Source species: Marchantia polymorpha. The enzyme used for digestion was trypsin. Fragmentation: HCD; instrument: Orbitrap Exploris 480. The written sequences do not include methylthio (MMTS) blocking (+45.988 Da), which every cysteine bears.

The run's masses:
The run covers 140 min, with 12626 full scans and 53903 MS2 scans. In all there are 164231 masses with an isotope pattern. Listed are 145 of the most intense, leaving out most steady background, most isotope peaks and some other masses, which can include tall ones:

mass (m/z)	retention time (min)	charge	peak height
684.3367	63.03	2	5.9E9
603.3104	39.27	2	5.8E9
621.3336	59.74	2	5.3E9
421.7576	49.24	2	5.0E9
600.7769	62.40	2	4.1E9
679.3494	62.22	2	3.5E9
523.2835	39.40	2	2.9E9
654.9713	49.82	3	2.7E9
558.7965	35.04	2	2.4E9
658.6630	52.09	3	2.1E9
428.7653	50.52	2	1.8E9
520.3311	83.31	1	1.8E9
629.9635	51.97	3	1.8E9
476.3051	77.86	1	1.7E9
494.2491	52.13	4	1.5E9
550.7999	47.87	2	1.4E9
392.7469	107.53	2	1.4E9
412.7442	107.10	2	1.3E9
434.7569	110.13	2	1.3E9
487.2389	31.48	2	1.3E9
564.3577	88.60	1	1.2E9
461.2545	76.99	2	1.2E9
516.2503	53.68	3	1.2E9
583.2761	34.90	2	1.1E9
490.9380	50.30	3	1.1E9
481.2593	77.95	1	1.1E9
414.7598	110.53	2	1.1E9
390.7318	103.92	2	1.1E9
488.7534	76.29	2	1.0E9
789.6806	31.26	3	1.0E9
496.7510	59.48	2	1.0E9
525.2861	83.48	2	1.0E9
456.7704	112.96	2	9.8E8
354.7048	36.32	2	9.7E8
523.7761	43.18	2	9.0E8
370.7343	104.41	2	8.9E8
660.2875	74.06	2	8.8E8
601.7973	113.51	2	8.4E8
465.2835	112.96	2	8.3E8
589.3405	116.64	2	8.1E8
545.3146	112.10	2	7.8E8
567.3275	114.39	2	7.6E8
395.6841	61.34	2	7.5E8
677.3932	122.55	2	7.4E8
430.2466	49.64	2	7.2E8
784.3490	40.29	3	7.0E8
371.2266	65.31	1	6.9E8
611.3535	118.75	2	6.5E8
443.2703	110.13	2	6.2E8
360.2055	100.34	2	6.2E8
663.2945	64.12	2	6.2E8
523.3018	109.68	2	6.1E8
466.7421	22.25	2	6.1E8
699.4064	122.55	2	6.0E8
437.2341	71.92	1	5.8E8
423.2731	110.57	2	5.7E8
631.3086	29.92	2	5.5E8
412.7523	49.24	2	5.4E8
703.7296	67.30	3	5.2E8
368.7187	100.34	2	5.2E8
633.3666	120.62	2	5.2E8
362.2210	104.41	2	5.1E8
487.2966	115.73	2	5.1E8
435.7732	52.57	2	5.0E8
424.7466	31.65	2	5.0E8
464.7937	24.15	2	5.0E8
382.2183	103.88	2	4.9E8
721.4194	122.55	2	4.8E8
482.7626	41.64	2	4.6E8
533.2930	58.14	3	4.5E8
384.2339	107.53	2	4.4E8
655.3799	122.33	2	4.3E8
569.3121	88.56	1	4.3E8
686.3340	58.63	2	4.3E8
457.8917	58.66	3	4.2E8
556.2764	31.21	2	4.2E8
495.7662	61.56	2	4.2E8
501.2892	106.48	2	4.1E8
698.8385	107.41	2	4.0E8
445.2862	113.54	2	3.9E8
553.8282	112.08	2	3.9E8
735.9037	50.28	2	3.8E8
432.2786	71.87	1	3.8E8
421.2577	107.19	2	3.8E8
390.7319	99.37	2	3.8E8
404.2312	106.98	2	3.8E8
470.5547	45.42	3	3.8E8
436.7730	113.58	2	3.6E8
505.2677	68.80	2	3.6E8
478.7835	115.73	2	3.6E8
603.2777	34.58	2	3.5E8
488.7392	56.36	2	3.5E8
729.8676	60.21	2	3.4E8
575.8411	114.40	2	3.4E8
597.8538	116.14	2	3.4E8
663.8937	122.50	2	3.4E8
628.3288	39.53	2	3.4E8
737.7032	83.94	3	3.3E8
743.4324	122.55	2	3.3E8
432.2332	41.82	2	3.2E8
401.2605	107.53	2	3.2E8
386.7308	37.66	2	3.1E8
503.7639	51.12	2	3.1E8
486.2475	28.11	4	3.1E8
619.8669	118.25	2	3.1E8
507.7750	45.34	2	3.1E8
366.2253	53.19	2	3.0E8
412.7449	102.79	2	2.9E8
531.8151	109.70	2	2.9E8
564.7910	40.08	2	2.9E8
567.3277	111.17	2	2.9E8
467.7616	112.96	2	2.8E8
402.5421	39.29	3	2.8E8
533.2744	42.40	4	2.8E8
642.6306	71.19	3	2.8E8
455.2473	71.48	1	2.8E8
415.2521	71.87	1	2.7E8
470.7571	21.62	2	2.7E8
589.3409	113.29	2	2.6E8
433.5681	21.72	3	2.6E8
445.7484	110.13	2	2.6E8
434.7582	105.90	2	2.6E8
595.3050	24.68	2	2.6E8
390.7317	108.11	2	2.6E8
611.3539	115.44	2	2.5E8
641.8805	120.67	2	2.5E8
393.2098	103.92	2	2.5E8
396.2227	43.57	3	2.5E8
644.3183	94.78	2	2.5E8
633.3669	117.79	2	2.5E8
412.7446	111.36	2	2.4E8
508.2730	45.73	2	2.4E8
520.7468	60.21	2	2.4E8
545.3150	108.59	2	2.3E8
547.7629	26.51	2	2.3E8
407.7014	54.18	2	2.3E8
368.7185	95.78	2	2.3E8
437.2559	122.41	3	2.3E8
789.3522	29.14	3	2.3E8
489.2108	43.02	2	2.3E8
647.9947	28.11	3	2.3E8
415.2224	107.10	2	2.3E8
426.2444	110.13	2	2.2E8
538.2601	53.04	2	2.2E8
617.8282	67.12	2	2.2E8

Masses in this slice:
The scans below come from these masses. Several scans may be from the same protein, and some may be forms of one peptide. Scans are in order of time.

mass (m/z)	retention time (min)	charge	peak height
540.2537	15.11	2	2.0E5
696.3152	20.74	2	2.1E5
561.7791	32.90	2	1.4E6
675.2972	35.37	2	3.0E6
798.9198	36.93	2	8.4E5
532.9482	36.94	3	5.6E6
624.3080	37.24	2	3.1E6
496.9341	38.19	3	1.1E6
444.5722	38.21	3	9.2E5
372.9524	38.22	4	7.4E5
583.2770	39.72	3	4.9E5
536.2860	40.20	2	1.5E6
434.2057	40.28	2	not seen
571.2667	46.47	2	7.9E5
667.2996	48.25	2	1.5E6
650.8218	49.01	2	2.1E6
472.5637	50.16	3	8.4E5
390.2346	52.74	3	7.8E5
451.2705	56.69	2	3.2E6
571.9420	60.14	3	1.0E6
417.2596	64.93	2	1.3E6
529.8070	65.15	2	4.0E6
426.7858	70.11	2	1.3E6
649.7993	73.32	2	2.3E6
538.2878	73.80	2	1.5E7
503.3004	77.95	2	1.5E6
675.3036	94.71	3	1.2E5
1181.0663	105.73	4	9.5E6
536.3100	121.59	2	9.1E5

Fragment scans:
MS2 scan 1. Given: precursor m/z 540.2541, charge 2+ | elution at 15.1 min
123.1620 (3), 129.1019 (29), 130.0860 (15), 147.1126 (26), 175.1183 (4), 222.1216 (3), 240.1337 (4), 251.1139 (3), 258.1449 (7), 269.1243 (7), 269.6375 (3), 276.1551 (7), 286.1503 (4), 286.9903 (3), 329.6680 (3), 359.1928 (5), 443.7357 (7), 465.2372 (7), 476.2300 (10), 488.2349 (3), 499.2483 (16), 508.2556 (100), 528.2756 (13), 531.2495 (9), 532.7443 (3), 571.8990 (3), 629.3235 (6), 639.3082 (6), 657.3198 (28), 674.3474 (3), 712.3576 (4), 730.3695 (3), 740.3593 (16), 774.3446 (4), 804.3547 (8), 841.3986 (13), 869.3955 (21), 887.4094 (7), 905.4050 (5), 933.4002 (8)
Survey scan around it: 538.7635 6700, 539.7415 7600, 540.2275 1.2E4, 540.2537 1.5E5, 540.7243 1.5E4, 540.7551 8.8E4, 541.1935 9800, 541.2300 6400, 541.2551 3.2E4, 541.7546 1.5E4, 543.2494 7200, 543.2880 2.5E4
Putative peptide: ERLEEM[+15.9949]EK, 90%
Source protein: Nucleolar protein 14 (AXG93_777s1130, A0A176VRH7)
Explained peaks: 147.11 (y1) | 276.16 (y2) | 286.15 (b2) | 528.28 (b4) | 657.32 (b5) | 804.35 (b6) | 933.40 (b7) | 129.10 (y1-H2O) | 130.09 (y1-NH3) | 258.14 (y2-H2O) | 359.19 (y3-CH4SO) | 488.23 (y4-CH4SO) | 269.12 (b2-NH3) | 639.31 (b5-H2O) | 740.36 (b6-CH4SO) | 869.40 (b7-CH4SO) | 629.32 (a5) | 905.41 (a7) | 508.26 (p-CH4SO++) | 531.25 (p-H2O++)

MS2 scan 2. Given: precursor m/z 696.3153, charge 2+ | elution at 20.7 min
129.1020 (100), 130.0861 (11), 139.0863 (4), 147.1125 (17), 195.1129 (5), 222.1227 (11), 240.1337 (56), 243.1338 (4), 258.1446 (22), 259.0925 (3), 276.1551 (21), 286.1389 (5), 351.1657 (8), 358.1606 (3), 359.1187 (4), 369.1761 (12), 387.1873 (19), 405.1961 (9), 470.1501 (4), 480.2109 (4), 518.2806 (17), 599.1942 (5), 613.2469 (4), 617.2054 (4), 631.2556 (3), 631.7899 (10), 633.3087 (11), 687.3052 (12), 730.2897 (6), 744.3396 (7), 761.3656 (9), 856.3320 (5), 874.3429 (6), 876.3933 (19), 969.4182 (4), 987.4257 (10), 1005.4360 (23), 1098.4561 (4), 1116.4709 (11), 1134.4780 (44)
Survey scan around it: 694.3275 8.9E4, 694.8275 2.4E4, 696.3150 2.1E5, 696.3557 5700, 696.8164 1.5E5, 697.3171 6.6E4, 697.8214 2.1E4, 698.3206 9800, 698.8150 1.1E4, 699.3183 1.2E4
Putative peptide: EKEEDQDLEEK, 90%
Source protein: Nucleolar protein 14 (AXG93_777s1130, A0A176VRH7)
Explained peaks: 147.11 (y1) | 276.16 (y2) | 405.20 (y3) | 518.28 (y4) | 633.31 (y5) | 761.37 (y6) | 876.39 (y7) | 1005.44 (y8) | 1134.48 (y9) | 631.79 (y10++) | 258.14 (b2) | 387.19 (b3) | 631.26 (b5) | 874.34 (b7) | 987.43 (b8) | 1116.47 (b9) | 129.10 (y1-H2O) | 130.09 (y1-NH3) | 744.34 (y6-NH3) | 240.13 (b2-H2O) | 369.18 (b3-H2O) | 613.25 (b5-H2O) | 856.33 (b7-H2O) | 969.42 (b8-H2O) | 1098.46 (b9-H2O) | 687.31 (p-H2O++) | 243.13 (int LE) | 259.09 (int EE) | 358.16 (int DLE) | 359.12 (int DQD)

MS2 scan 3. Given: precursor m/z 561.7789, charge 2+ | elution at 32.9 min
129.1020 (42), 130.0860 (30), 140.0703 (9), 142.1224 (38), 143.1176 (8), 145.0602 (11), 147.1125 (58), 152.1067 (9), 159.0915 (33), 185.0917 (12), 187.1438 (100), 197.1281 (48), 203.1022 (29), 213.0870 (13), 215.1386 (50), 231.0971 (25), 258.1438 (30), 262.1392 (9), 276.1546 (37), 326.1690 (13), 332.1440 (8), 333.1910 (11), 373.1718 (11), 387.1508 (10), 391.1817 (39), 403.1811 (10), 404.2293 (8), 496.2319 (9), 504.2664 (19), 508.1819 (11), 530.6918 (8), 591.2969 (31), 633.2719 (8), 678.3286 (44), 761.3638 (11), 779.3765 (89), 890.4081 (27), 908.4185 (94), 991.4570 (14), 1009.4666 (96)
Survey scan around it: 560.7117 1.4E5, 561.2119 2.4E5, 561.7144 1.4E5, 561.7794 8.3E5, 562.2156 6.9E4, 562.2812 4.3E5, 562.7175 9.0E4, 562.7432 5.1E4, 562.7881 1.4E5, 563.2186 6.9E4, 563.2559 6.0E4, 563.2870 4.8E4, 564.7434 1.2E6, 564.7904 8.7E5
Putative peptide: ITETSSLDEK, 99%
Source protein: Small ribosomal subunit protein uS14c (rps14, P06370)
Explained peaks: 147.11 (y1) | 276.15 (y2) | 391.18 (y3) | 504.27 (y4) | 591.30 (y5) | 678.33 (y6) | 779.38 (y7) | 908.42 (y8) | 1009.47 (y9) | 215.14 (b2) | 129.10 (y1-H2O) | 130.09 (y1-NH3) | 258.14 (y2-H2O) | 373.17 (y3-H2O) | 761.36 (y7-H2O) | 890.41 (y8-H2O) | 991.46 (y9-H2O) | 496.23 (y9-H2O++) | 197.13 (b2-H2O) | 326.17 (b3-H2O) | 187.14 (a2) | 203.10 (int TE-CO) | 213.09 (int TE-H2O) | 231.10 (int TE) | 332.14 (int TET) | 403.18 (int SSLD)

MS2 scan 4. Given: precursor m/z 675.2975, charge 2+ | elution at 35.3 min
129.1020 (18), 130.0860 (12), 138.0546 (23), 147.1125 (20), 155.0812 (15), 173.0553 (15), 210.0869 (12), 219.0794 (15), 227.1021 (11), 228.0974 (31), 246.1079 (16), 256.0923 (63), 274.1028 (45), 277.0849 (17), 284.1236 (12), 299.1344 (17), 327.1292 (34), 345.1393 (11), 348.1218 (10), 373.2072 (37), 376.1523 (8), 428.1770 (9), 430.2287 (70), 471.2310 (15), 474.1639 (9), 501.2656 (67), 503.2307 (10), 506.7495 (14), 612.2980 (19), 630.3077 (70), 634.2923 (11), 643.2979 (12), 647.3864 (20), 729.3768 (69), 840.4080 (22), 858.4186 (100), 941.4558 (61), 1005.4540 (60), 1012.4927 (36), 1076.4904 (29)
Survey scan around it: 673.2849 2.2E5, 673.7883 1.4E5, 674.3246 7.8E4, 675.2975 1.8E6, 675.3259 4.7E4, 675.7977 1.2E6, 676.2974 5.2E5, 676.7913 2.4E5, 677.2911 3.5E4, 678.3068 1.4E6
Putative peptide: DGTAM[+15.9949]EVEAGPEK, 99%
Source protein: 26S proteasome non-ATPase regulatory subunit 1 homolog (AXG93_2458s1040, A0A176VH78)
Explained peaks: 147.11 (y1) | 373.21 (y3) | 430.23 (y4) | 501.27 (y5) | 630.31 (y6) | 729.38 (y7) | 858.42 (y8) | 1005.45 (y9) | 503.23 (y9++) | 1076.49 (y10) | 173.06 (b2) | 274.10 (b3) | 345.14 (b4) | 129.10 (y1-H2O) | 130.09 (y1-NH3) | 612.30 (y6-H2O) | 840.41 (y8-H2O) | 941.46 (y9-CH4SO) | 471.23 (y9-CH4SO++) | 1012.49 (y10-CH4SO) | 256.09 (b3-H2O) | 327.13 (b4-H2O) | 428.18 (b5-CH4SO) | 474.16 (b5-H2O) | 246.11 (a3) | 643.30 (p-CH4SO++) | 155.08 (int GP) | 219.08 (int AM[+15.9949]) | 227.10 (int PE) | 277.08 (int M[+15.9949]E) | 284.12 (int GPE) | 348.12 (int AM[+15.9949]E) | 376.15 (int M[+15.9949]EV)

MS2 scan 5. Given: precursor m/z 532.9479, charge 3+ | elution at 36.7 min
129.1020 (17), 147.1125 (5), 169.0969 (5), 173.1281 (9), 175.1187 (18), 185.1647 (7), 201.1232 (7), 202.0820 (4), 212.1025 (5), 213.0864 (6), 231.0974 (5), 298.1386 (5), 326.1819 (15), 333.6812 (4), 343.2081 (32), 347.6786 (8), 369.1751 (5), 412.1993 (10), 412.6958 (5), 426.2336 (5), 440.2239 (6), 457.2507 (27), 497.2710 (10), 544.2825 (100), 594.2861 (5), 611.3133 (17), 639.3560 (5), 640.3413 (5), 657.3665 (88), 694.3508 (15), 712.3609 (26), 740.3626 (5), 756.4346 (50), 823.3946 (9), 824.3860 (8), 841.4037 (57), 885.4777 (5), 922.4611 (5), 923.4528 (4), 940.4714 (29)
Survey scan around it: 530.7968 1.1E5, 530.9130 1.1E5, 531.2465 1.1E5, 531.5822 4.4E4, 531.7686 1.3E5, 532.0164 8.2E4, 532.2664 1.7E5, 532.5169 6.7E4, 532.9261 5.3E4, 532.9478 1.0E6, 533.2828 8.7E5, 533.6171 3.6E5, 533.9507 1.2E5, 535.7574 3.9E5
Putative peptide: KPAEANTEVLSNPAR, 99%
Source protein: 26S proteasome non-ATPase regulatory subunit 1 homolog (AXG93_2458s1040, A0A176VH78)
Explained peaks: 175.12 (y1) | 343.21 (y3) | 457.25 (y4) | 544.28 (y5) | 657.37 (y6) | 756.43 (y7) | 885.48 (y8) | 426.23 (b4) | 497.27 (b5) | 611.31 (b6) | 712.36 (b7) | 841.40 (b8) | 940.47 (b9) | 326.18 (y3-NH3) | 440.22 (y4-NH3) | 639.36 (y6-H2O) | 640.34 (y6-NH3) | 594.29 (b6-NH3) | 694.35 (b7-H2O) | 347.68 (b7-H2O++) | 823.39 (b8-H2O) | 412.20 (b8-H2O++) | 412.70 (b8-NH3++) | 922.46 (b9-H2O) | 923.45 (b9-NH3) | 169.10 (int PA) | 173.13 (int LS-CO) | 201.12 (int LS) | 202.08 (int SN) | 212.10 (int NP) | 213.09 (int TE-H2O) | 231.10 (int TE) | 298.14 (int PAE) | 369.18 (int PAEA)

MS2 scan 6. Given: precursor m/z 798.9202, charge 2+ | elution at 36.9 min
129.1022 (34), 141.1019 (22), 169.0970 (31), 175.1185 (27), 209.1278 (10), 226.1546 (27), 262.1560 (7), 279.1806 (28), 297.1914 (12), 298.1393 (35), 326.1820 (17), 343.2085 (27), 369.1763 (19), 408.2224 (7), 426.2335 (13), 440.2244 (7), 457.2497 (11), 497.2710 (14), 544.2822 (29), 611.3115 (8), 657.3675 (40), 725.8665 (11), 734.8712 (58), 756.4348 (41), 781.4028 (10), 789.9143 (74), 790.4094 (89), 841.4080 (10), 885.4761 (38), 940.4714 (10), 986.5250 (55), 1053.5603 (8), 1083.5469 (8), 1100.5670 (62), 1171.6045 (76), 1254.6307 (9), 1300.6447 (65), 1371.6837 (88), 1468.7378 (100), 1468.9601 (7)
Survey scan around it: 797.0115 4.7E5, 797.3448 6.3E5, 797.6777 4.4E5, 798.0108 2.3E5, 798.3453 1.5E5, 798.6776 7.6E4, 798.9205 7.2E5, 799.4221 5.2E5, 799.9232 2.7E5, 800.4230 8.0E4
The same neutral mass as scan 5, at another charge and at about the same time. Recurring here: scan 5's b9, y1, y3, y4, y5, y6, y7 and y8.
Putative peptide: KPAEANTEVLSNPAR, 99%
Source protein: 26S proteasome non-ATPase regulatory subunit 1 homolog (AXG93_2458s1040, A0A176VH78)
Explained peaks: 175.12 (y1) | 343.21 (y3) | 457.25 (y4) | 544.28 (y5) | 657.37 (y6) | 756.43 (y7) | 885.48 (y8) | 986.53 (y9) | 1100.57 (y10) | 1171.60 (y11) | 1300.64 (y12) | 1371.68 (y13) | 1468.74 (y14) | 734.87 (y14++) | 226.15 (b2) | 297.19 (b3) | 426.23 (b4) | 497.27 (b5) | 611.31 (b6) | 841.41 (b8) | 940.47 (b9) | 1053.56 (b10) | 1254.63 (b12) | 326.18 (y3-NH3) | 440.22 (y4-NH3) | 1083.55 (y10-NH3) | 725.87 (y14-H2O++) | 209.13 (b2-NH3) | 279.18 (b3-H2O) | 408.22 (b4-H2O) | 789.91 (p-H2O++) | 790.41 (p-NH3++) | 141.10 (int PA-CO) | 169.10 (int PA) | 298.14 (int PAE) | 369.18 (int PAEA)

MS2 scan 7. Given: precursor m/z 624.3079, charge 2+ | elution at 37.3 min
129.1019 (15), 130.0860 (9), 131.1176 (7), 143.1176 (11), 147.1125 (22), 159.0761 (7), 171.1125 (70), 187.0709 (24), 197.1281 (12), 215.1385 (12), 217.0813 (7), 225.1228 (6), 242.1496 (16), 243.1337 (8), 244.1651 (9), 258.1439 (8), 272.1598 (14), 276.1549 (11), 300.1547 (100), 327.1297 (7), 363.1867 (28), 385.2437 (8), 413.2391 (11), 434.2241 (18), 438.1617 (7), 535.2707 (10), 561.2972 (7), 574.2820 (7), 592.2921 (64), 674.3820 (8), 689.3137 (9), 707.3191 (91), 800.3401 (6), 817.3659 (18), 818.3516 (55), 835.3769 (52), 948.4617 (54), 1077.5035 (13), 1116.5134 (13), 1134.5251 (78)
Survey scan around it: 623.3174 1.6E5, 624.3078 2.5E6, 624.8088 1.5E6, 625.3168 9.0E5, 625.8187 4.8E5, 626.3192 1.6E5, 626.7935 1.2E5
Putative peptide: TDDELIKEER, 55% or none of these, 45%
Source protein: Nucleolar protein 14 (AXG93_777s1130, A0A176VRH7), if the peptide is right
Explained peaks: 561.30 (y4) | 674.38 (y5) | 217.08 (b2)

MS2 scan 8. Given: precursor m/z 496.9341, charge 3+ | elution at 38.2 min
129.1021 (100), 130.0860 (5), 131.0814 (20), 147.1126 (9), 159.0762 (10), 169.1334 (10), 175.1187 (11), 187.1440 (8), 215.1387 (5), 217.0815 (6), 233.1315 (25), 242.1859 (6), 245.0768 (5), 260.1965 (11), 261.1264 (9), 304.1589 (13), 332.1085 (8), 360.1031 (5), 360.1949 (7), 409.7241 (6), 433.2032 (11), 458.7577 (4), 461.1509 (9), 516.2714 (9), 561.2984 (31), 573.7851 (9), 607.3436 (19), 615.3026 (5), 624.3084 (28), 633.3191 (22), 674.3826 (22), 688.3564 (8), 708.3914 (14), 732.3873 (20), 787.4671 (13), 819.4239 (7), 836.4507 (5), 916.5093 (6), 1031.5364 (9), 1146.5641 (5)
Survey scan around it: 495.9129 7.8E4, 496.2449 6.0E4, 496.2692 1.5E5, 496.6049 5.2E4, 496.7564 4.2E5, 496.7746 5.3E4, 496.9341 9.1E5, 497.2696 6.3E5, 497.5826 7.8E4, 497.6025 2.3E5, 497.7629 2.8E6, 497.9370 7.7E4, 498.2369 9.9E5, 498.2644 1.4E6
Putative peptide: LKTDDELIKEER, 99%
Source protein: Nucleolar protein 14 (AXG93_777s1130, A0A176VRH7)
Explained peaks: 175.12 (y1) | 304.16 (y2) | 433.20 (y3) | 561.30 (y4) | 674.38 (y5) | 787.47 (y6) | 916.51 (y7) | 458.76 (y7++) | 1031.54 (y8) | 516.27 (y8++) | 1146.56 (y9) | 573.79 (y9++) | 624.31 (y10++) | 688.36 (y11++) | 242.19 (b2) | 615.30 (y10-H2O++) | 332.11 (int TDD) | 360.10 (int DDE) | 461.15 (int TDDE)

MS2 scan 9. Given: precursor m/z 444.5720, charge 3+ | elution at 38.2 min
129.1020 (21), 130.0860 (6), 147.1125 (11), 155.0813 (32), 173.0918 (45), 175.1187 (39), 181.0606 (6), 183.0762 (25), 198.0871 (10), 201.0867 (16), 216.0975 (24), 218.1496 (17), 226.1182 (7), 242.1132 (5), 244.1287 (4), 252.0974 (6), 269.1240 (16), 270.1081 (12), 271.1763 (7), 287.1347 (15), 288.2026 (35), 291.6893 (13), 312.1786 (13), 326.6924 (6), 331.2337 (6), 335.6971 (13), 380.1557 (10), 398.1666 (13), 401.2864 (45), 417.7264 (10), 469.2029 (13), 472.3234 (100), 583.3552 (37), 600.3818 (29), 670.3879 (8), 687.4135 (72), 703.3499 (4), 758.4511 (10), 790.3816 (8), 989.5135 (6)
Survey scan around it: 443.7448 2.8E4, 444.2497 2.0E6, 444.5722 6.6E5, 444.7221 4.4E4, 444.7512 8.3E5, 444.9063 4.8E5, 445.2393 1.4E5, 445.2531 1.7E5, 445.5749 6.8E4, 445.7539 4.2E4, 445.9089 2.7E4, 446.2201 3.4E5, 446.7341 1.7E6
Putative peptide: VDKAEDTELIAK, 80% or none of these, 20%
Source protein: Importin N-terminal domain-containing protein (AXG93_613s1000, A0A176VM12), if the peptide is right
Explained peaks: 147.11 (y1) | 218.15 (y2) | 331.23 (y3) | 989.51 (y9) | 129.10 (y1-H2O) | 130.09 (y1-NH3)

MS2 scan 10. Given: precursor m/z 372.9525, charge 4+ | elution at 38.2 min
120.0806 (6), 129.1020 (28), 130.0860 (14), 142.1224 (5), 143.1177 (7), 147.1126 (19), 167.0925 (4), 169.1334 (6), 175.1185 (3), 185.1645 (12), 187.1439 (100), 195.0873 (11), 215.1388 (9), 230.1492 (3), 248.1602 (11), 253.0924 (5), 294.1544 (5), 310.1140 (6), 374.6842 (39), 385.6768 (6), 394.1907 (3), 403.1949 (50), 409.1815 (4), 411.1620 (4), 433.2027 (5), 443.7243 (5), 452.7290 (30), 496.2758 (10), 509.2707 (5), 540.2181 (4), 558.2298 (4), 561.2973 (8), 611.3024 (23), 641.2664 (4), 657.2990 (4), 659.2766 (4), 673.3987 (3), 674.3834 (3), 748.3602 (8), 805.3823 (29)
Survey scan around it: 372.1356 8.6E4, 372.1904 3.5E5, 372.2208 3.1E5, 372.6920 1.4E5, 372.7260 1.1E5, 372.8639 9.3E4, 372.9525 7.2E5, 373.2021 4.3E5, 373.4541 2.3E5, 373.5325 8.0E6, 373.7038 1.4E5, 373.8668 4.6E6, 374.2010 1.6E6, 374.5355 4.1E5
The same neutral mass as scan 8, in a different charge state and at about the same time. Recurring here: that scan's y1, y3, y4 and y5.
Putative peptide: LKTDDELIKEER, 90%
Source protein: Nucleolar protein 14 (AXG93_777s1130, A0A176VRH7)
Explained peaks: 175.12 (y1) | 433.20 (y3) | 561.30 (y4) | 674.38 (y5)

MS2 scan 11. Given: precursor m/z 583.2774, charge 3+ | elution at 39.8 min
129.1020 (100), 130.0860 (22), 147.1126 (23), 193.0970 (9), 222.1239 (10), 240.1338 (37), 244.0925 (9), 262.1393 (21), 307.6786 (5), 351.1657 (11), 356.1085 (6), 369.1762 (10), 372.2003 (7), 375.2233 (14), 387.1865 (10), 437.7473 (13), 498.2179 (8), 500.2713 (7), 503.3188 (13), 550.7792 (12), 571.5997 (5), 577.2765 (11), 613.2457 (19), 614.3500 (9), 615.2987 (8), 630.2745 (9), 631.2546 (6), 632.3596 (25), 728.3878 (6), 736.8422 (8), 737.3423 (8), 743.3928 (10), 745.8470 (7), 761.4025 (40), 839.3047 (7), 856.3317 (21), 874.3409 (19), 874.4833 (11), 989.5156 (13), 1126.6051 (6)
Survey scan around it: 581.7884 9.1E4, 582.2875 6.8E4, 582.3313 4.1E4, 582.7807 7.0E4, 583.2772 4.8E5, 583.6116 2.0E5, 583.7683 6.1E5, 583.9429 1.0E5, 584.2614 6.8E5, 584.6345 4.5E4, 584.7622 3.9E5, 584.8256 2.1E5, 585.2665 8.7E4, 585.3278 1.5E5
Relative to scan 2, this peptide measures about 356.19 Da heavier. Recurring here: that scan's b3, b5, b7 and y1. Shifted by that mass: scan 2's y2 to 632.36 (y5 here), y3 to 761.40 (y6 here), y4 to 874.48 (y7 here), y5 to 989.52 (y8 here).
Putative peptide: EKEEDQDLEEKLDK, 99%
Source protein: Nucleolar protein 14 (AXG93_777s1130, A0A176VRH7)
Explained peaks: 147.11 (y1) | 262.14 (y2) | 375.22 (y3) | 503.32 (y4) | 632.36 (y5) | 761.40 (y6) | 874.48 (y7) | 437.75 (y7++) | 989.52 (y8) | 745.85 (y12++) | 387.19 (b3) | 631.25 (b5) | 874.34 (b7) | 129.10 (y1-H2O) | 130.09 (y1-NH3) | 614.35 (y5-H2O) | 307.68 (y5-H2O++) | 743.39 (y6-H2O) | 372.20 (y6-H2O++) | 550.78 (y9-NH3++) | 736.84 (y12-H2O++) | 240.13 (b2-H2O) | 369.18 (b3-H2O) | 498.22 (b4-H2O) | 613.25 (b5-H2O) | 856.33 (b7-H2O) | 577.28 (p-H2O+++) | 244.09 (int DQ) | 500.27 (int LEEK) | 737.34 (y12-H2O++ M+1)

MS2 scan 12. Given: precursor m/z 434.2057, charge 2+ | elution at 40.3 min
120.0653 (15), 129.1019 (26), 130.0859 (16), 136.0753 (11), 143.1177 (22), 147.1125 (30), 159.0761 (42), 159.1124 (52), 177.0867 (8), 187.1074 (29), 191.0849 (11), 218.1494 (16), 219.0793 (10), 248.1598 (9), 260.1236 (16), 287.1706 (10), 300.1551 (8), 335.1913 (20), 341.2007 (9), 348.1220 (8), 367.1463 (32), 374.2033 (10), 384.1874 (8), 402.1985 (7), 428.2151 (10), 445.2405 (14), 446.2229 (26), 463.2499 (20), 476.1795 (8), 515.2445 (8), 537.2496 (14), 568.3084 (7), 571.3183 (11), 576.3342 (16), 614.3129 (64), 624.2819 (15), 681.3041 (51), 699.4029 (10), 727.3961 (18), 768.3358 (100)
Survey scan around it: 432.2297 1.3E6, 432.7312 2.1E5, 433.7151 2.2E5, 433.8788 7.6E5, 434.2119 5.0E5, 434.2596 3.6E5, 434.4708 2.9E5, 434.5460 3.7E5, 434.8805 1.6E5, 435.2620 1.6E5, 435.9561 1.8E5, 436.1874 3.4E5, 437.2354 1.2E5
Putative peptide: VSGSGLCAK, 99%
Source protein: Ribosomal protein L13a (AXG93_406s1550, A0A176VC95)
Explained peaks: 147.11 (y1) | 218.15 (y2) | 367.15 (y3) | 537.25 (y5) | 624.28 (y6) | 681.30 (y7) | 768.34 (y8) | 187.11 (b2) | 129.10 (y1-H2O) | 130.09 (y1-NH3) | 159.11 (a2)

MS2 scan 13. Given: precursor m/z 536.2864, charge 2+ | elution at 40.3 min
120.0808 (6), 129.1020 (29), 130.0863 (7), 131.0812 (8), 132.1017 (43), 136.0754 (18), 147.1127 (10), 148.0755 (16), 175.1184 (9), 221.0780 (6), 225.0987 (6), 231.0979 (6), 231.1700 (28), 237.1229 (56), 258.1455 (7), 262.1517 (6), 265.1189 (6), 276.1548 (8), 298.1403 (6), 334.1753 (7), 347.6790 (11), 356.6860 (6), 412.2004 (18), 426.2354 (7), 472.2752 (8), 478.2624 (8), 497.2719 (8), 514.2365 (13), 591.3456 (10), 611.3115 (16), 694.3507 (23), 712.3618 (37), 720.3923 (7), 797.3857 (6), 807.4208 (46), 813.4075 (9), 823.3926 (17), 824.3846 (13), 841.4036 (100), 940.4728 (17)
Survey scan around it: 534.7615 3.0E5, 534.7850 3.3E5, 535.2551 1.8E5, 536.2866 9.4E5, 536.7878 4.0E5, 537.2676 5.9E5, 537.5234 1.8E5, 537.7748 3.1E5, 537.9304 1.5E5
Compared with scan 5, the neutral mass is about 525.26 Da lighter. Recurring here: scan 5's b4, b5, b6, b7, b8 and b9. Moved by the same mass: that scan's y6 to 132.10 (y1 here), y7 to 231.17 (y2 here).
Putative peptide: KPAEANTEVL, 99%
Source protein: 26S proteasome non-ATPase regulatory subunit 1 homolog (AXG93_2458s1040, A0A176VH78)
Explained peaks: 132.10 (y1) | 231.17 (y2) | 426.24 (b4) | 497.27 (b5) | 611.31 (b6) | 712.36 (b7) | 356.69 (b7++) | 841.40 (b8) | 940.47 (b9) | 694.35 (b7-H2O) | 347.68 (b7-H2O++) | 823.39 (b8-H2O) | 824.38 (b8-NH3) | 412.20 (b8-H2O++) | 813.41 (a8) | 231.10 (int TE) | 298.14 (int PAE)

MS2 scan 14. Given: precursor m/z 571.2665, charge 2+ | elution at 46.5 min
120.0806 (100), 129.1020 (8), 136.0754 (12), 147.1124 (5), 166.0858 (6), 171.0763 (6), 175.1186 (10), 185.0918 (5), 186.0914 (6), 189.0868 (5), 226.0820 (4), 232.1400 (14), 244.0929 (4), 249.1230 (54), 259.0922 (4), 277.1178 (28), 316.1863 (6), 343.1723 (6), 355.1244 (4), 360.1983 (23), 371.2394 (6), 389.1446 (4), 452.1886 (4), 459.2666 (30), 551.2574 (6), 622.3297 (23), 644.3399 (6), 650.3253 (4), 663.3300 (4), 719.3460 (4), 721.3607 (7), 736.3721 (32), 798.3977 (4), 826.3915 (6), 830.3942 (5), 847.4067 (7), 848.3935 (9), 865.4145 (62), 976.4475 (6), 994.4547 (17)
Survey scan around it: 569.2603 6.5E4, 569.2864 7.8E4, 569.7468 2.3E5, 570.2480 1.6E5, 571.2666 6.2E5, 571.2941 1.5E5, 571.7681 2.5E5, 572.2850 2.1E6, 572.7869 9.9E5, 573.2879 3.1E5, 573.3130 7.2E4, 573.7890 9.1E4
Putative peptide: FEENYVQGR, 99%
Source protein: Nucleolar protein 14 (AXG93_777s1130, A0A176VRH7)
Explained peaks: 175.12 (y1) | 232.14 (y2) | 360.20 (y3) | 459.27 (y4) | 622.33 (y5) | 736.37 (y6) | 865.41 (y7) | 994.45 (y8) | 277.12 (b2) | 343.17 (y3-NH3) | 719.35 (y6-NH3) | 847.41 (y7-H2O) | 848.39 (y7-NH3) | 976.45 (y8-H2O) | 249.12 (a2) | 226.08 (int EN-H2O) | 244.09 (int EN) | 259.09 (int EE) | 120.08 (imm F) | 136.08 (imm Y)

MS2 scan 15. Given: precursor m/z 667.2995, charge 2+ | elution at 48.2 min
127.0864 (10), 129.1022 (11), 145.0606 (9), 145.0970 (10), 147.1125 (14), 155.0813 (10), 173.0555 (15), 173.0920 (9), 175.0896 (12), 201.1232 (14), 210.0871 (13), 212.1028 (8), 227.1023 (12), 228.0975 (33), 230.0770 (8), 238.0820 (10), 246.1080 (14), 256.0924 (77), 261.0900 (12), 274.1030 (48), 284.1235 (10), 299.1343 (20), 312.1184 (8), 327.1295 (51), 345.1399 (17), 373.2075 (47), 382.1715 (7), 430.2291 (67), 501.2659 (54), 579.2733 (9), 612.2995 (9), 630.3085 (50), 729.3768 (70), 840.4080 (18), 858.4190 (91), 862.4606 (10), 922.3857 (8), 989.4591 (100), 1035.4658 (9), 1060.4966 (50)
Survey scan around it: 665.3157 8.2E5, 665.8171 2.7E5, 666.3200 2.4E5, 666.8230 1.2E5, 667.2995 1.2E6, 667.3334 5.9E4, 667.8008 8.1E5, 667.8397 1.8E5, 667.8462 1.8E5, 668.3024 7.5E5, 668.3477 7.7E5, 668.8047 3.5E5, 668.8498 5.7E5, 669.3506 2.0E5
Compared with scan 4, the neutral mass is about 16.00 Da lighter. Shared peaks include scan 4's b4, y1, y3, y4, y5, y6, y7 and y8. Moved by the same mass: scan 4's y9 to 989.46, y10 to 1060.50.
Putative peptide: DGTAMEVEAGPEK, 99%
Source protein: 26S proteasome non-ATPase regulatory subunit 1 homolog (AXG93_2458s1040, A0A176VH78)
Explained peaks: 147.11 (y1) | 373.21 (y3) | 430.23 (y4) | 501.27 (y5) | 630.31 (y6) | 729.38 (y7) | 858.42 (y8) | 989.46 (y9) | 1060.50 (y10) | 173.06 (b2) | 274.10 (b3) | 345.14 (b4) | 129.10 (y1-H2O) | 612.30 (y6-H2O) | 840.41 (y8-H2O) | 256.09 (b3-H2O) | 327.13 (b4-H2O) | 145.06 (a2) | 246.11 (a3) | 127.09 (int GP-CO) | 145.10 (int TA-CO) | 155.08 (int GP) | 173.09 (int TA) | 227.10 (int PE) | 261.09 (int ME) | 284.12 (int GPE)

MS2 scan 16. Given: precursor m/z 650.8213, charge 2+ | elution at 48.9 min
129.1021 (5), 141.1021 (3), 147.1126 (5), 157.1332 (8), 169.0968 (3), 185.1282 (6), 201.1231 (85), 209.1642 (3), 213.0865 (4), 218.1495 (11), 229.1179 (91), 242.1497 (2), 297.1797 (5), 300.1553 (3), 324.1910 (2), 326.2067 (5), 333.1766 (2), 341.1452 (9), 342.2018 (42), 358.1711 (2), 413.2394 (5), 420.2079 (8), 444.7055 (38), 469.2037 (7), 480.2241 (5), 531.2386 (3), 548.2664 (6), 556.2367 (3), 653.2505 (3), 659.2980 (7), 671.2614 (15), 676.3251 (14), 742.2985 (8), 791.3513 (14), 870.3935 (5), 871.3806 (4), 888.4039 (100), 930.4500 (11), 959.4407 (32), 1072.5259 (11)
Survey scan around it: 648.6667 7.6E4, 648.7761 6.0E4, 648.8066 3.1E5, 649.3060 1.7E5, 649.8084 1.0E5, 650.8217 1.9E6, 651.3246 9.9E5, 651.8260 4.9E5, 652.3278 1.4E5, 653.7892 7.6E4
Putative peptide: DILAPDQQSDAK, 99%
Source protein: Protein transport protein SEC23 (AXG93_3719s1380, A0A176VM71)
Explained peaks: 147.11 (y1) | 218.15 (y2) | 333.18 (y3) | 420.21 (y4) | 548.27 (y5) | 676.33 (y6) | 791.35 (y7) | 888.40 (y8) | 444.71 (y8++) | 959.44 (y9) | 480.22 (y9++) | 1072.53 (y10) | 229.12 (b2) | 342.20 (b3) | 413.24 (b4) | 129.10 (y1-H2O) | 531.24 (y5-NH3) | 659.30 (y6-NH3) | 870.39 (y8-H2O) | 871.38 (y8-NH3) | 324.19 (b3-H2O) | 201.12 (a2) | 141.10 (int AP-CO) | 157.13 (int LA-CO) | 169.10 (int AP) | 185.13 (int LA) | 213.09 (int PD) | 341.15 (int PDQ) | 469.20 (int PDQQ) | 556.24 (int PDQQS) | 671.26 (int PDQQSD)

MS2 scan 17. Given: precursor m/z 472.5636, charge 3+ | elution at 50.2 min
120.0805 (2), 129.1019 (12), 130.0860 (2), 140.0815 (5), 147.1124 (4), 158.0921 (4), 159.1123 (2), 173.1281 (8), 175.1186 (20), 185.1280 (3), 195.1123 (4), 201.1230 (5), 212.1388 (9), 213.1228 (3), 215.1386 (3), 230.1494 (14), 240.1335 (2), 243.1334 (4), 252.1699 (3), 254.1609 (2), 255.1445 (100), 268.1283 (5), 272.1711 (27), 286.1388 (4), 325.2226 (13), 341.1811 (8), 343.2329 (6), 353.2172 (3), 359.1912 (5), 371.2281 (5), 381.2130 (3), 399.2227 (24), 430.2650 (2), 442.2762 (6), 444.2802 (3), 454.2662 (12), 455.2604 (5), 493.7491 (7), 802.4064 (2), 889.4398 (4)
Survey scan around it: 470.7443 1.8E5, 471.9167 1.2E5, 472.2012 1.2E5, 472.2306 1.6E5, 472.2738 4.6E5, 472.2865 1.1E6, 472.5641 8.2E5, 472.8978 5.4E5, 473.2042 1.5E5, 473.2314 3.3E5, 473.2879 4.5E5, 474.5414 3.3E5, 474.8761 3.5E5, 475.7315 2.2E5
Putative peptide: ESVNPSEHIFEK, 90%
Source protein: hexokinase (AXG93_4134s1080, A0A176VHS6)
Explained peaks: 147.11 (y1) | 802.41 (y6) | 889.44 (y7) | 493.75 (y8++) | 129.10 (y1-H2O) | 130.09 (y1-NH3) | 120.08 (imm F)

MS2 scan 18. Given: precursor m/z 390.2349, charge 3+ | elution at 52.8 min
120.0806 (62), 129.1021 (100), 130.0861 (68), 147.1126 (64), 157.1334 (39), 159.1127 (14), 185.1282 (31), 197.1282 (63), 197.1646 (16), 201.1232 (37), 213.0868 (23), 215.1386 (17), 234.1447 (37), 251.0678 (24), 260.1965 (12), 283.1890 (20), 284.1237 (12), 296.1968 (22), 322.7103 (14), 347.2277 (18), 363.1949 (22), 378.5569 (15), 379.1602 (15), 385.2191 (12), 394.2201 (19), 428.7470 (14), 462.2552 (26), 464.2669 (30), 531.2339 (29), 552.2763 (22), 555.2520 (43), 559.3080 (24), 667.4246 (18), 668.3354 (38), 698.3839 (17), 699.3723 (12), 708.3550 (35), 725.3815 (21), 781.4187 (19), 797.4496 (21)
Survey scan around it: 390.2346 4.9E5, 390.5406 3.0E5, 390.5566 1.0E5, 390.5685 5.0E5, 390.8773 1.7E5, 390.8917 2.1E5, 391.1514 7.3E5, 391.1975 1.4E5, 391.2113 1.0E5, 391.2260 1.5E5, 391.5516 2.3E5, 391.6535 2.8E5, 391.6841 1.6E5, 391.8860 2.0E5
Putative peptide: KLALTT[-18.0106]PDISK, 45% or KLALT[-18.0106]TPDISK, 45%
The site of the modification is ambiguous.
Source protein: hexokinase (AXG93_4134s1080, A0A176VHS6)
Explained peaks for the leading candidate: 147.11 (y1) | 234.14 (y2) | 347.23 (y3) | 462.26 (y4) | 559.31 (y5) | 129.10 (y1-H2O) | 130.09 (y1-NH3) | 725.38 (y7-H2O) | 363.19 (y7-H2O++) | 296.20 (b3-NH3)

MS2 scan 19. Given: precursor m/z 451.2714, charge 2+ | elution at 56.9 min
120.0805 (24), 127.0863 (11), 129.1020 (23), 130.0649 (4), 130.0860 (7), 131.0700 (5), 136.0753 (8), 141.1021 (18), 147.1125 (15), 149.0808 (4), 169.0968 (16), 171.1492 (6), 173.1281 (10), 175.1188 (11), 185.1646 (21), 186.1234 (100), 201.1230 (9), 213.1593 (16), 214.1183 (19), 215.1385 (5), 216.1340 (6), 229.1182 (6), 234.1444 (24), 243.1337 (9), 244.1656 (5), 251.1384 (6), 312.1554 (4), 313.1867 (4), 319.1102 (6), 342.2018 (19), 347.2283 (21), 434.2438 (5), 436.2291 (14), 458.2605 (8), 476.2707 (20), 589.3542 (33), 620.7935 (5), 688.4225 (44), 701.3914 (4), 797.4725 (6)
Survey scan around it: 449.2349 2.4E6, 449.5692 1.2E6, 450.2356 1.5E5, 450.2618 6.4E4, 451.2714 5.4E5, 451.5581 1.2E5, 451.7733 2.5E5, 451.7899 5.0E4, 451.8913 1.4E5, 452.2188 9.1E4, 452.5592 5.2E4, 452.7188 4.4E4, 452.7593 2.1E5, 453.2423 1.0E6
Putative peptide: NVVIELSK, 98%
Source protein: hexokinase (AXG93_4134s1080, A0A176VHS6)
Explained peaks: 147.11 (y1) | 234.14 (y2) | 347.23 (y3) | 476.27 (y4) | 589.35 (y5) | 688.42 (y6) | 214.12 (b2) | 313.19 (b3) | 129.10 (y1-H2O) | 130.09 (y1-NH3) | 216.13 (y2-H2O) | 458.26 (y4-H2O) | 186.12 (a2) | 173.13 (int LS-CO) | 185.16 (int VI-CO) | 201.12 (int LS) | 213.16 (int VI) | 215.14 (int IE-CO) | 243.13 (int IE) | 342.20 (int VIE)

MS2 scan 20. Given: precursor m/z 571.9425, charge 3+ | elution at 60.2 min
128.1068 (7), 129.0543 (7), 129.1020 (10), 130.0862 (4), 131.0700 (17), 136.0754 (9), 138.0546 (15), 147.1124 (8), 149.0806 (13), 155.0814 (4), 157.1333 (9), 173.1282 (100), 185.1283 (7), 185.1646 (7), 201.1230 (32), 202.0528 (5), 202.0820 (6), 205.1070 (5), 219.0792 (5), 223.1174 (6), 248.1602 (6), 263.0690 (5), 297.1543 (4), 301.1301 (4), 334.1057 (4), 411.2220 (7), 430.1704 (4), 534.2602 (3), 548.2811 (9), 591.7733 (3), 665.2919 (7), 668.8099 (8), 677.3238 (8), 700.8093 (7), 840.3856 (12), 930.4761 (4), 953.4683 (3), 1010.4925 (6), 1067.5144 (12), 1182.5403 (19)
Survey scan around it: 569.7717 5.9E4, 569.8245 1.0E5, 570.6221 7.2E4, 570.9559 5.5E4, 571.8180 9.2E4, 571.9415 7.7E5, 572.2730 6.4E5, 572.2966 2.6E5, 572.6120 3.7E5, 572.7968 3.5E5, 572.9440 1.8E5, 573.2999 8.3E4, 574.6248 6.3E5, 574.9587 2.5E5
Putative peptide: TVIAM[+15.9949]DGGLYEHYTK, 99%
Source protein: hexokinase (AXG93_4134s1080, A0A176VHS6)
Explained peaks: 147.11 (y1) | 248.16 (y2) | 411.22 (y3) | 548.28 (y4) | 677.32 (y5) | 840.39 (y6) | 953.47 (y7) | 1010.49 (y8) | 1067.51 (y9) | 534.26 (y9++) | 1182.54 (y10) | 591.77 (y10++) | 665.29 (y11++) | 700.81 (y12++) | 201.12 (b2) | 129.10 (y1-H2O) | 130.09 (y1-NH3) | 668.81 (y12-CH4SO++) | 173.13 (a2) | 157.13 (int IA-CO) | 185.13 (int IA) | 219.08 (int AM[+15.9949]) | 263.07 (int M[+15.9949]D) | 301.13 (int HY) | 334.11 (int AM[+15.9949]D) | 430.17 (int YEH) | 136.08 (imm Y)

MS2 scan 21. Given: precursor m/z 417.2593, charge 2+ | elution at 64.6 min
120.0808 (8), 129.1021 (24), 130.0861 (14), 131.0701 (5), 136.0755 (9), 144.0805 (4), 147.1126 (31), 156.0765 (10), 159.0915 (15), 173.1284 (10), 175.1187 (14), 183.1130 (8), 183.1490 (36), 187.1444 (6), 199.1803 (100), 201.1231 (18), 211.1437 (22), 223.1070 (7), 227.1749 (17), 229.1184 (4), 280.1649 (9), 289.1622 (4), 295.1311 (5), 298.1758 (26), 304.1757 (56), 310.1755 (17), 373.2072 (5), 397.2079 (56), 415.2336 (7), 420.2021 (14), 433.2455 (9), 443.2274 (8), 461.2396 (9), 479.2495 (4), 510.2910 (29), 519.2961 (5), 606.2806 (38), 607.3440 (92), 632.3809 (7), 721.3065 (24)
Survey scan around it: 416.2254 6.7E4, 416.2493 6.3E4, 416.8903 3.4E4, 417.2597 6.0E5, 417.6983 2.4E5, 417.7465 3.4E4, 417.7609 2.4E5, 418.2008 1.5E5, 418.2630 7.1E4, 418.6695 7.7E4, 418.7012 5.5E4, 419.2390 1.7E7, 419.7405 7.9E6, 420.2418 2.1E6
Putative peptide: LLPLSYK, 99%
Source protein: Ribosomal protein L13a (AXG93_406s1550, A0A176VC95)
Explained peaks: 147.11 (y1) | 310.18 (y2) | 397.21 (y3) | 510.29 (y4) | 607.34 (y5) | 304.18 (y5++) | 227.17 (b2) | 129.10 (y1-H2O) | 130.09 (y1-NH3) | 199.18 (a2) | 173.13 (int LS-CO) | 183.11 (int LS-H2O) | 183.15 (int LP-CO) | 201.12 (int LS) | 211.14 (int LP) | 280.16 (int PLS-H2O) | 298.18 (int PLS) | 461.24 (int PLSY) | 136.08 (imm Y)

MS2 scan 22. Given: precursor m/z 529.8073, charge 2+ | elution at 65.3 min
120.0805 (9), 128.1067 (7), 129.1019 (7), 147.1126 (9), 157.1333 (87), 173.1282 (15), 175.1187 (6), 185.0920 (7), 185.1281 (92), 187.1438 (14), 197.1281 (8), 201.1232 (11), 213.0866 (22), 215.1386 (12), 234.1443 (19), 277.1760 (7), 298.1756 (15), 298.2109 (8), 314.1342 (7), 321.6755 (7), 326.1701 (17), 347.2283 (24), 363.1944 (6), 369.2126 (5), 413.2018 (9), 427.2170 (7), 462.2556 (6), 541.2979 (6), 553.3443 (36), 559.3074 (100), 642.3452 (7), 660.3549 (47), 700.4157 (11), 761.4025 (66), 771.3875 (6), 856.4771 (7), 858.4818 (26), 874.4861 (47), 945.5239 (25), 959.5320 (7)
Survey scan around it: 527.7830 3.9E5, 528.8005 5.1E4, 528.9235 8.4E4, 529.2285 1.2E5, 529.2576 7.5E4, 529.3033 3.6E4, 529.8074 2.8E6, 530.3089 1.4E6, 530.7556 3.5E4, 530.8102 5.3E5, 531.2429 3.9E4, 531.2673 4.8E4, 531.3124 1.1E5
Putative peptide: LALTTPDISK, 99%
Source protein: hexokinase (AXG93_4134s1080, A0A176VHS6)
Explained peaks: 147.11 (y1) | 234.14 (y2) | 347.23 (y3) | 462.26 (y4) | 559.31 (y5) | 660.35 (y6) | 761.40 (y7) | 874.49 (y8) | 945.52 (y9) | 185.13 (b2) | 298.21 (b3) | 129.10 (y1-H2O) | 541.30 (y5-H2O) | 642.35 (y6-H2O) | 321.68 (y6-H2O++) | 856.48 (y8-H2O) | 157.13 (a2) | 173.13 (int IS-CO) | 185.09 (int PD-CO) | 187.14 (int LT-CO) | 197.13 (int LT-H2O) | 201.12 (int IS) | 213.09 (int PD) | 215.14 (int LT) | 314.13 (int TPD) | 326.17 (int PDI) | 413.20 (int PDIS) | 427.22 (int TPDI)

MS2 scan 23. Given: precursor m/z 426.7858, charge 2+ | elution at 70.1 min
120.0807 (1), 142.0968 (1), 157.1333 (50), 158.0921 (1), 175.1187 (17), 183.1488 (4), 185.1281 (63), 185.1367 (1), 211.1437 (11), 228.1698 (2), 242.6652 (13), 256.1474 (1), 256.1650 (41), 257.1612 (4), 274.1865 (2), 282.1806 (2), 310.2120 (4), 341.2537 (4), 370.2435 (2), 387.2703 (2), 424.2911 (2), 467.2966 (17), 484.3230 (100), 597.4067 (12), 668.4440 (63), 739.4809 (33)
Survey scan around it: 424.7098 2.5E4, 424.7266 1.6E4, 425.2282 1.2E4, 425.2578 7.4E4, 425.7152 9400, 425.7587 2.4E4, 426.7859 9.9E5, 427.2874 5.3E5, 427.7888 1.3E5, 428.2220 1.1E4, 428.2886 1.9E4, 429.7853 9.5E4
Putative peptide: LAAIPLVR, 99%
Source protein: RNA helicase (AXG93_4548s1280, A0A176W8N1)
Explained peaks: 175.12 (y1) | 274.19 (y2) | 387.27 (y3) | 484.32 (y4) | 242.67 (y4++) | 597.41 (y5) | 668.44 (y6) | 739.48 (y7) | 370.24 (y7++) | 185.13 (b2) | 256.17 (b3) | 158.09 (y1-NH3) | 257.16 (y2-NH3) | 467.30 (y4-NH3) | 157.13 (a2) | 228.17 (a3) | 183.15 (int IP-CO) | 211.14 (int IP) | 282.18 (int AIP) | 310.21 (int PLV)

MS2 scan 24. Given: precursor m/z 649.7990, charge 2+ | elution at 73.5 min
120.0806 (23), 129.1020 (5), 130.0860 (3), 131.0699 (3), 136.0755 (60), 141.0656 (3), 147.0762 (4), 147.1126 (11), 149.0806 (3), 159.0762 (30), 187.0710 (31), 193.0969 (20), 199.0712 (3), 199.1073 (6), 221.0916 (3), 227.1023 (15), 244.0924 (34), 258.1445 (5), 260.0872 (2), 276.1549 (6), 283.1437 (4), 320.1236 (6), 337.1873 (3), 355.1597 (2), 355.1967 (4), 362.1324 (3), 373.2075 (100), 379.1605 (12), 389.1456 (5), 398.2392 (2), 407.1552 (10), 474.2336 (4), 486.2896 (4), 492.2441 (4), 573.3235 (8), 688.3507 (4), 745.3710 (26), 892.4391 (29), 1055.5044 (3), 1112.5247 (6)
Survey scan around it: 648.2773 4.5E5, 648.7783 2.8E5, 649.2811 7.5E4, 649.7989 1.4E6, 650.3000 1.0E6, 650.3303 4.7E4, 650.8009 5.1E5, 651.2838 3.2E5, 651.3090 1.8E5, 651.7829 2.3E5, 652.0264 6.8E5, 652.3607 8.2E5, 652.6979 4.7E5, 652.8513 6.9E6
Putative peptide: DAGYFGDSIPEK, 99%
Source protein: hexokinase (AXG93_4134s1080, A0A176VHS6)
Explained peaks: 147.11 (y1) | 276.15 (y2) | 373.21 (y3) | 486.29 (y4) | 573.32 (y5) | 688.35 (y6) | 745.37 (y7) | 892.44 (y8) | 1055.50 (y9) | 1112.52 (y10) | 187.07 (b2) | 244.09 (b3) | 407.16 (b4) | 129.10 (y1-H2O) | 130.09 (y1-NH3) | 258.14 (y2-H2O) | 355.20 (y3-H2O) | 389.15 (b4-H2O) | 159.08 (a2) | 379.16 (a4) | 193.10 (int GY-CO) | 199.11 (int PE-CO) | 221.09 (int GY) | 227.10 (int PE) | 260.09 (int GDS) | 320.12 (int FGD) | 120.08 (imm F) | 136.08 (imm Y)

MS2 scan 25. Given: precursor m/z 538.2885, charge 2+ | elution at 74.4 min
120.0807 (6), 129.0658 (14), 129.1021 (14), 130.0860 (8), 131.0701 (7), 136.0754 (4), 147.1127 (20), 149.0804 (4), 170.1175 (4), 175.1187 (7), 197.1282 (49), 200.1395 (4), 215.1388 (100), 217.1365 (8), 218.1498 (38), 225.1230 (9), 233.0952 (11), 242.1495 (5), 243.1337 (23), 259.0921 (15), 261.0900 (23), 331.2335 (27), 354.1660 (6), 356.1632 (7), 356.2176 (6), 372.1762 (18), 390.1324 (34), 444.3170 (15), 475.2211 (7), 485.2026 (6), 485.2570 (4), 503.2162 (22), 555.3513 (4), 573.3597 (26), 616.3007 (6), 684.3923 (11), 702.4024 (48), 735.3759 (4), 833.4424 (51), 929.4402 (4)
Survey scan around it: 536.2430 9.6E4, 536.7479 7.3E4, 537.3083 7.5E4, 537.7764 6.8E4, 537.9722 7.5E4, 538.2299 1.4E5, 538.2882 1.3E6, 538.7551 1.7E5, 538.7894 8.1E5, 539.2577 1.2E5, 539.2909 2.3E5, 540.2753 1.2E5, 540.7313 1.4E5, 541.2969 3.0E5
Putative peptide: EIMEEIIAK, 99%
Source protein: Nucleolar protein 14 (AXG93_777s1130, A0A176VRH7)
Explained peaks: 147.11 (y1) | 218.15 (y2) | 331.23 (y3) | 444.32 (y4) | 573.36 (y5) | 702.40 (y6) | 833.44 (y7) | 243.13 (b2) | 503.22 (b4) | 129.10 (y1-H2O) | 130.09 (y1-NH3) | 200.14 (y2-H2O) | 555.35 (y5-H2O) | 684.39 (y6-H2O) | 225.12 (b2-H2O) | 356.16 (b3-H2O) | 485.20 (b4-H2O) | 215.14 (a2) | 475.22 (a4) | 233.10 (int ME-CO) | 259.09 (int EE) | 261.09 (int ME) | 354.17 (int EEI-H2O) | 356.22 (int EII) | 372.18 (int EEI) | 390.13 (int MEE) | 485.26 (int EEII)

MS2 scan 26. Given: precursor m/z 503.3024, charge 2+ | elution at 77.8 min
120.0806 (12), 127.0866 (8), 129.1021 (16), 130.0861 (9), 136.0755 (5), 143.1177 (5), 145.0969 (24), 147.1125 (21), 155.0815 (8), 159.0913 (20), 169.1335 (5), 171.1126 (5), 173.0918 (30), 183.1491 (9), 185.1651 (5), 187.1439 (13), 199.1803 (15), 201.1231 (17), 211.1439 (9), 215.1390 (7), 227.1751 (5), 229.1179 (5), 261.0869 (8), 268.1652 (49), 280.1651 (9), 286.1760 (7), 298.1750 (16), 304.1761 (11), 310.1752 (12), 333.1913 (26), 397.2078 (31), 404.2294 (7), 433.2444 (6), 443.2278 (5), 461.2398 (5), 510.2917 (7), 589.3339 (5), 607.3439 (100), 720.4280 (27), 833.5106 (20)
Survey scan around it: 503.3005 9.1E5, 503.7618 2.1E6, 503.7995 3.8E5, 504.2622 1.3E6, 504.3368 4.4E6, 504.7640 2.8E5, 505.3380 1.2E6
Against scan 21, the neutral mass is about 172.09 Da heavier. The peaks in common include that scan's y1, y2, y3, y4, y5 and y5++.
Putative peptide: ATLLPLSYK, 99%
Source protein: Ribosomal protein L13a (AXG93_406s1550, A0A176VC95)
Explained peaks: 147.11 (y1) | 310.18 (y2) | 397.21 (y3) | 510.29 (y4) | 607.34 (y5) | 304.18 (y5++) | 720.43 (y6) | 833.51 (y7) | 173.09 (b2) | 286.18 (b3) | 129.10 (y1-H2O) | 130.09 (y1-NH3) | 589.33 (y5-H2O) | 155.08 (b2-H2O) | 268.17 (b3-H2O) | 145.10 (a2) | 183.15 (int LP-CO) | 187.14 (int TL-CO) | 199.18 (int LL-CO) | 201.12 (int LS) | 211.14 (int LP) | 215.14 (int TL) | 227.18 (int LL) | 280.17 (int PLS-H2O) | 298.18 (int PLS) | 461.24 (int PLSY) | 136.08 (imm Y)

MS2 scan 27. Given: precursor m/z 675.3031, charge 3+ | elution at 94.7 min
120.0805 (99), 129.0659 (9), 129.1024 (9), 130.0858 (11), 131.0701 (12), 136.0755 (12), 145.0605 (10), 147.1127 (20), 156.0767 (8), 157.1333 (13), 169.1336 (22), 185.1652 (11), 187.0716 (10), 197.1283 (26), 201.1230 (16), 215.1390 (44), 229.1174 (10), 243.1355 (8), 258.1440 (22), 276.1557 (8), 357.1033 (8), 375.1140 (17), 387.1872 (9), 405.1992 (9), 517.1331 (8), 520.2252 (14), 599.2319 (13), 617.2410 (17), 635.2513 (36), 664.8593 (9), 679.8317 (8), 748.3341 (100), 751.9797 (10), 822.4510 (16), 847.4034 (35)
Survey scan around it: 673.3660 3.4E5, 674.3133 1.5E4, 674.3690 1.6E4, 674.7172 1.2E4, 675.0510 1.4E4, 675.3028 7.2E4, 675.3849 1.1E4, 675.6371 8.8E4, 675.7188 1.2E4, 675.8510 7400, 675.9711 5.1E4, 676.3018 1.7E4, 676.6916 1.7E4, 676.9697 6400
Putative peptide: EISGDDLGENFVLDDEEK, 99%
Source protein: Nucleolar protein 14 (AXG93_777s1130, A0A176VRH7)
Explained peaks: 147.11 (y1) | 276.16 (y2) | 405.20 (y3) | 520.23 (y4) | 635.25 (y5) | 748.33 (y6) | 847.40 (y7) | 243.14 (b2) | 387.19 (b4) | 617.24 (b6) | 129.10 (y1-H2O) | 130.09 (y1-NH3) | 258.14 (y2-H2O) | 599.23 (b6-H2O) | 215.14 (a2) | 145.06 (int SG) | 187.07 (int GE) | 201.12 (int IS) | 229.12 (int DL) | 375.11 (int SGDD) | 120.08 (imm F)

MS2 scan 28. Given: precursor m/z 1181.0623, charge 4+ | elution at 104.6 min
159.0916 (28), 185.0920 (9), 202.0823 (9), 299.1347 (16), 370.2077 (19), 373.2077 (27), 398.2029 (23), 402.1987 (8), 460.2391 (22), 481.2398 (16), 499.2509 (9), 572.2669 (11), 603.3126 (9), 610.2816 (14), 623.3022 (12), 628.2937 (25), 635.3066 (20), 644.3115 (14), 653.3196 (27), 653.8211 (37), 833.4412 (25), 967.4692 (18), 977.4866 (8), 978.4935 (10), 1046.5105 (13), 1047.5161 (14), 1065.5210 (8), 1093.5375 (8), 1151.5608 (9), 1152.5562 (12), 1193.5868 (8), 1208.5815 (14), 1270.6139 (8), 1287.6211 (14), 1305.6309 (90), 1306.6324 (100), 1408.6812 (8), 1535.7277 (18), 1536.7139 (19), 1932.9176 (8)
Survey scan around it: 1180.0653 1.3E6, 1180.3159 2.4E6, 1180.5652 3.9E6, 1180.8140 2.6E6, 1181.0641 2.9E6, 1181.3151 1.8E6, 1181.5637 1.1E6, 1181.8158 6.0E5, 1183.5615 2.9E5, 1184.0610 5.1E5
Putative peptide: unknown

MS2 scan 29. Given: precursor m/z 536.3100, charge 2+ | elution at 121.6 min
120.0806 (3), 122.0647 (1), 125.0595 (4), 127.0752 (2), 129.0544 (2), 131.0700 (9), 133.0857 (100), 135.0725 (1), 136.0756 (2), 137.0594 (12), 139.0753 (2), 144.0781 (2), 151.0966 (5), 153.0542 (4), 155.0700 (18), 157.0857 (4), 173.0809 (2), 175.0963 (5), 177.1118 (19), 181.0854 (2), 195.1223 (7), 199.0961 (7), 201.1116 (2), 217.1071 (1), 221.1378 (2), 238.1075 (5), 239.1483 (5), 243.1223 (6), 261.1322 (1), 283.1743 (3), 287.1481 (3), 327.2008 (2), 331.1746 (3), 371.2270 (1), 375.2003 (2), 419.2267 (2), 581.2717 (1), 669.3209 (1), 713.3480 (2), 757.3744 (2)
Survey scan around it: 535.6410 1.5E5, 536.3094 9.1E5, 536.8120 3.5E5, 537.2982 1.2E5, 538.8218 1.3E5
Putative peptide: unassigned

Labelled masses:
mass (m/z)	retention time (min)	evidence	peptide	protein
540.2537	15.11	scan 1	ERLEEM[+15.9949]EK	Nucleolar protein 14 (A0A176VRH7)
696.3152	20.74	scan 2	EKEEDQDLEEK	Nucleolar protein 14 (A0A176VRH7)
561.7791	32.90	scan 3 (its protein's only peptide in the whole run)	ITETSSLDEK	rps14 (rests on one peptide)
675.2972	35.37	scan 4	DGTAM[+15.9949]EVEAGPEK	26S proteasome non-ATPase regulatory subunit 1 homolog (A0A176VH78)
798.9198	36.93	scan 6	KPAEANTEVLSNPAR	26S proteasome non-ATPase regulatory subunit 1 homolog (A0A176VH78)
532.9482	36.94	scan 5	KPAEANTEVLSNPAR	26S proteasome non-ATPase regulatory subunit 1 homolog (A0A176VH78)
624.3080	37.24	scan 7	TDDELIKEER (uncertain)	Nucleolar protein 14 (A0A176VRH7), if the peptide is right
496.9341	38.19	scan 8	LKTDDELIKEER	Nucleolar protein 14 (A0A176VRH7)
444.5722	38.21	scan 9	VDKAEDTELIAK (uncertain)	Importin N-terminal domain-containing protein (A0A176VM12), if the peptide is right
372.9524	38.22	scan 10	LKTDDELIKEER	Nucleolar protein 14 (A0A176VRH7)
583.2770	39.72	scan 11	EKEEDQDLEEKLDK	Nucleolar protein 14 (A0A176VRH7)
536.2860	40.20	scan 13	KPAEANTEVL	26S proteasome non-ATPase regulatory subunit 1 homolog (A0A176VH78)
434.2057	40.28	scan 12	VSGSGLCAK	Ribosomal protein L13a (A0A176VC95)
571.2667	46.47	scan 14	FEENYVQGR	Nucleolar protein 14 (A0A176VRH7)
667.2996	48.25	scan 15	DGTAMEVEAGPEK	26S proteasome non-ATPase regulatory subunit 1 homolog (A0A176VH78)
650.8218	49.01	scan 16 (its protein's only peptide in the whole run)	DILAPDQQSDAK	Protein transport protein SEC23 (A0A176VM71) (rests on one peptide)
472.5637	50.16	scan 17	ESVNPSEHIFEK	hexokinase (A0A176VHS6)
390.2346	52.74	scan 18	KLALTT[-18.0106]PDISK (site uncertain)	hexokinase (A0A176VHS6)
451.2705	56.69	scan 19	NVVIELSK	hexokinase (A0A176VHS6)
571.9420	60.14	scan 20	TVIAM[+15.9949]DGGLYEHYTK	hexokinase (A0A176VHS6)
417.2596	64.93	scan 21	LLPLSYK	Ribosomal protein L13a (A0A176VC95)
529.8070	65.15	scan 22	LALTTPDISK	hexokinase (A0A176VHS6)
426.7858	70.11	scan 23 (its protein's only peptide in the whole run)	LAAIPLVR	RNA helicase (A0A176W8N1) (rests on one peptide)
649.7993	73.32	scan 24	DAGYFGDSIPEK	hexokinase (A0A176VHS6)
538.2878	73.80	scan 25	EIMEEIIAK	Nucleolar protein 14 (A0A176VRH7)
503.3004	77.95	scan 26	ATLLPLSYK	Ribosomal protein L13a (A0A176VC95)
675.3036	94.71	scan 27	EISGDDLGENFVLDDEEK	Nucleolar protein 14 (A0A176VRH7)
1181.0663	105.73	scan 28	unlabelled	-
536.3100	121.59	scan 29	unlabelled	-

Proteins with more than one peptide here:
- Scans 1, 2, 8, 10, 11, 14, 25 and 27: 7 peptides of Nucleolar protein 14 (AXG93_777s1130, A0A176VRH7). These scans cover residues 203-211, 222-235, 304-323, 359-376 and 781-789 of its 976 residues. Scan 7 may belong here too.
- Scans 4, 5, 6, 13 and 15: 3 peptides of 26S proteasome non-ATPase regulatory subunit 1 homolog (AXG93_2458s1040, A0A176VH78). These scans cover residues 990-1017 of its 1105 residues.
- Scans 12, 21 and 26: 3 peptides of Ribosomal protein L13a (AXG93_406s1550, A0A176VC95). These scans cover residues 2-10 and 199-207 of its 212 residues.
- Scans 17, 18, 19, 20, 22 and 24: 6 peptides of hexokinase (AXG93_4134s1080, A0A176VHS6). These scans cover residues 352-363, 384-395, 399-409, 481-495 and 515-522 of its 776 residues.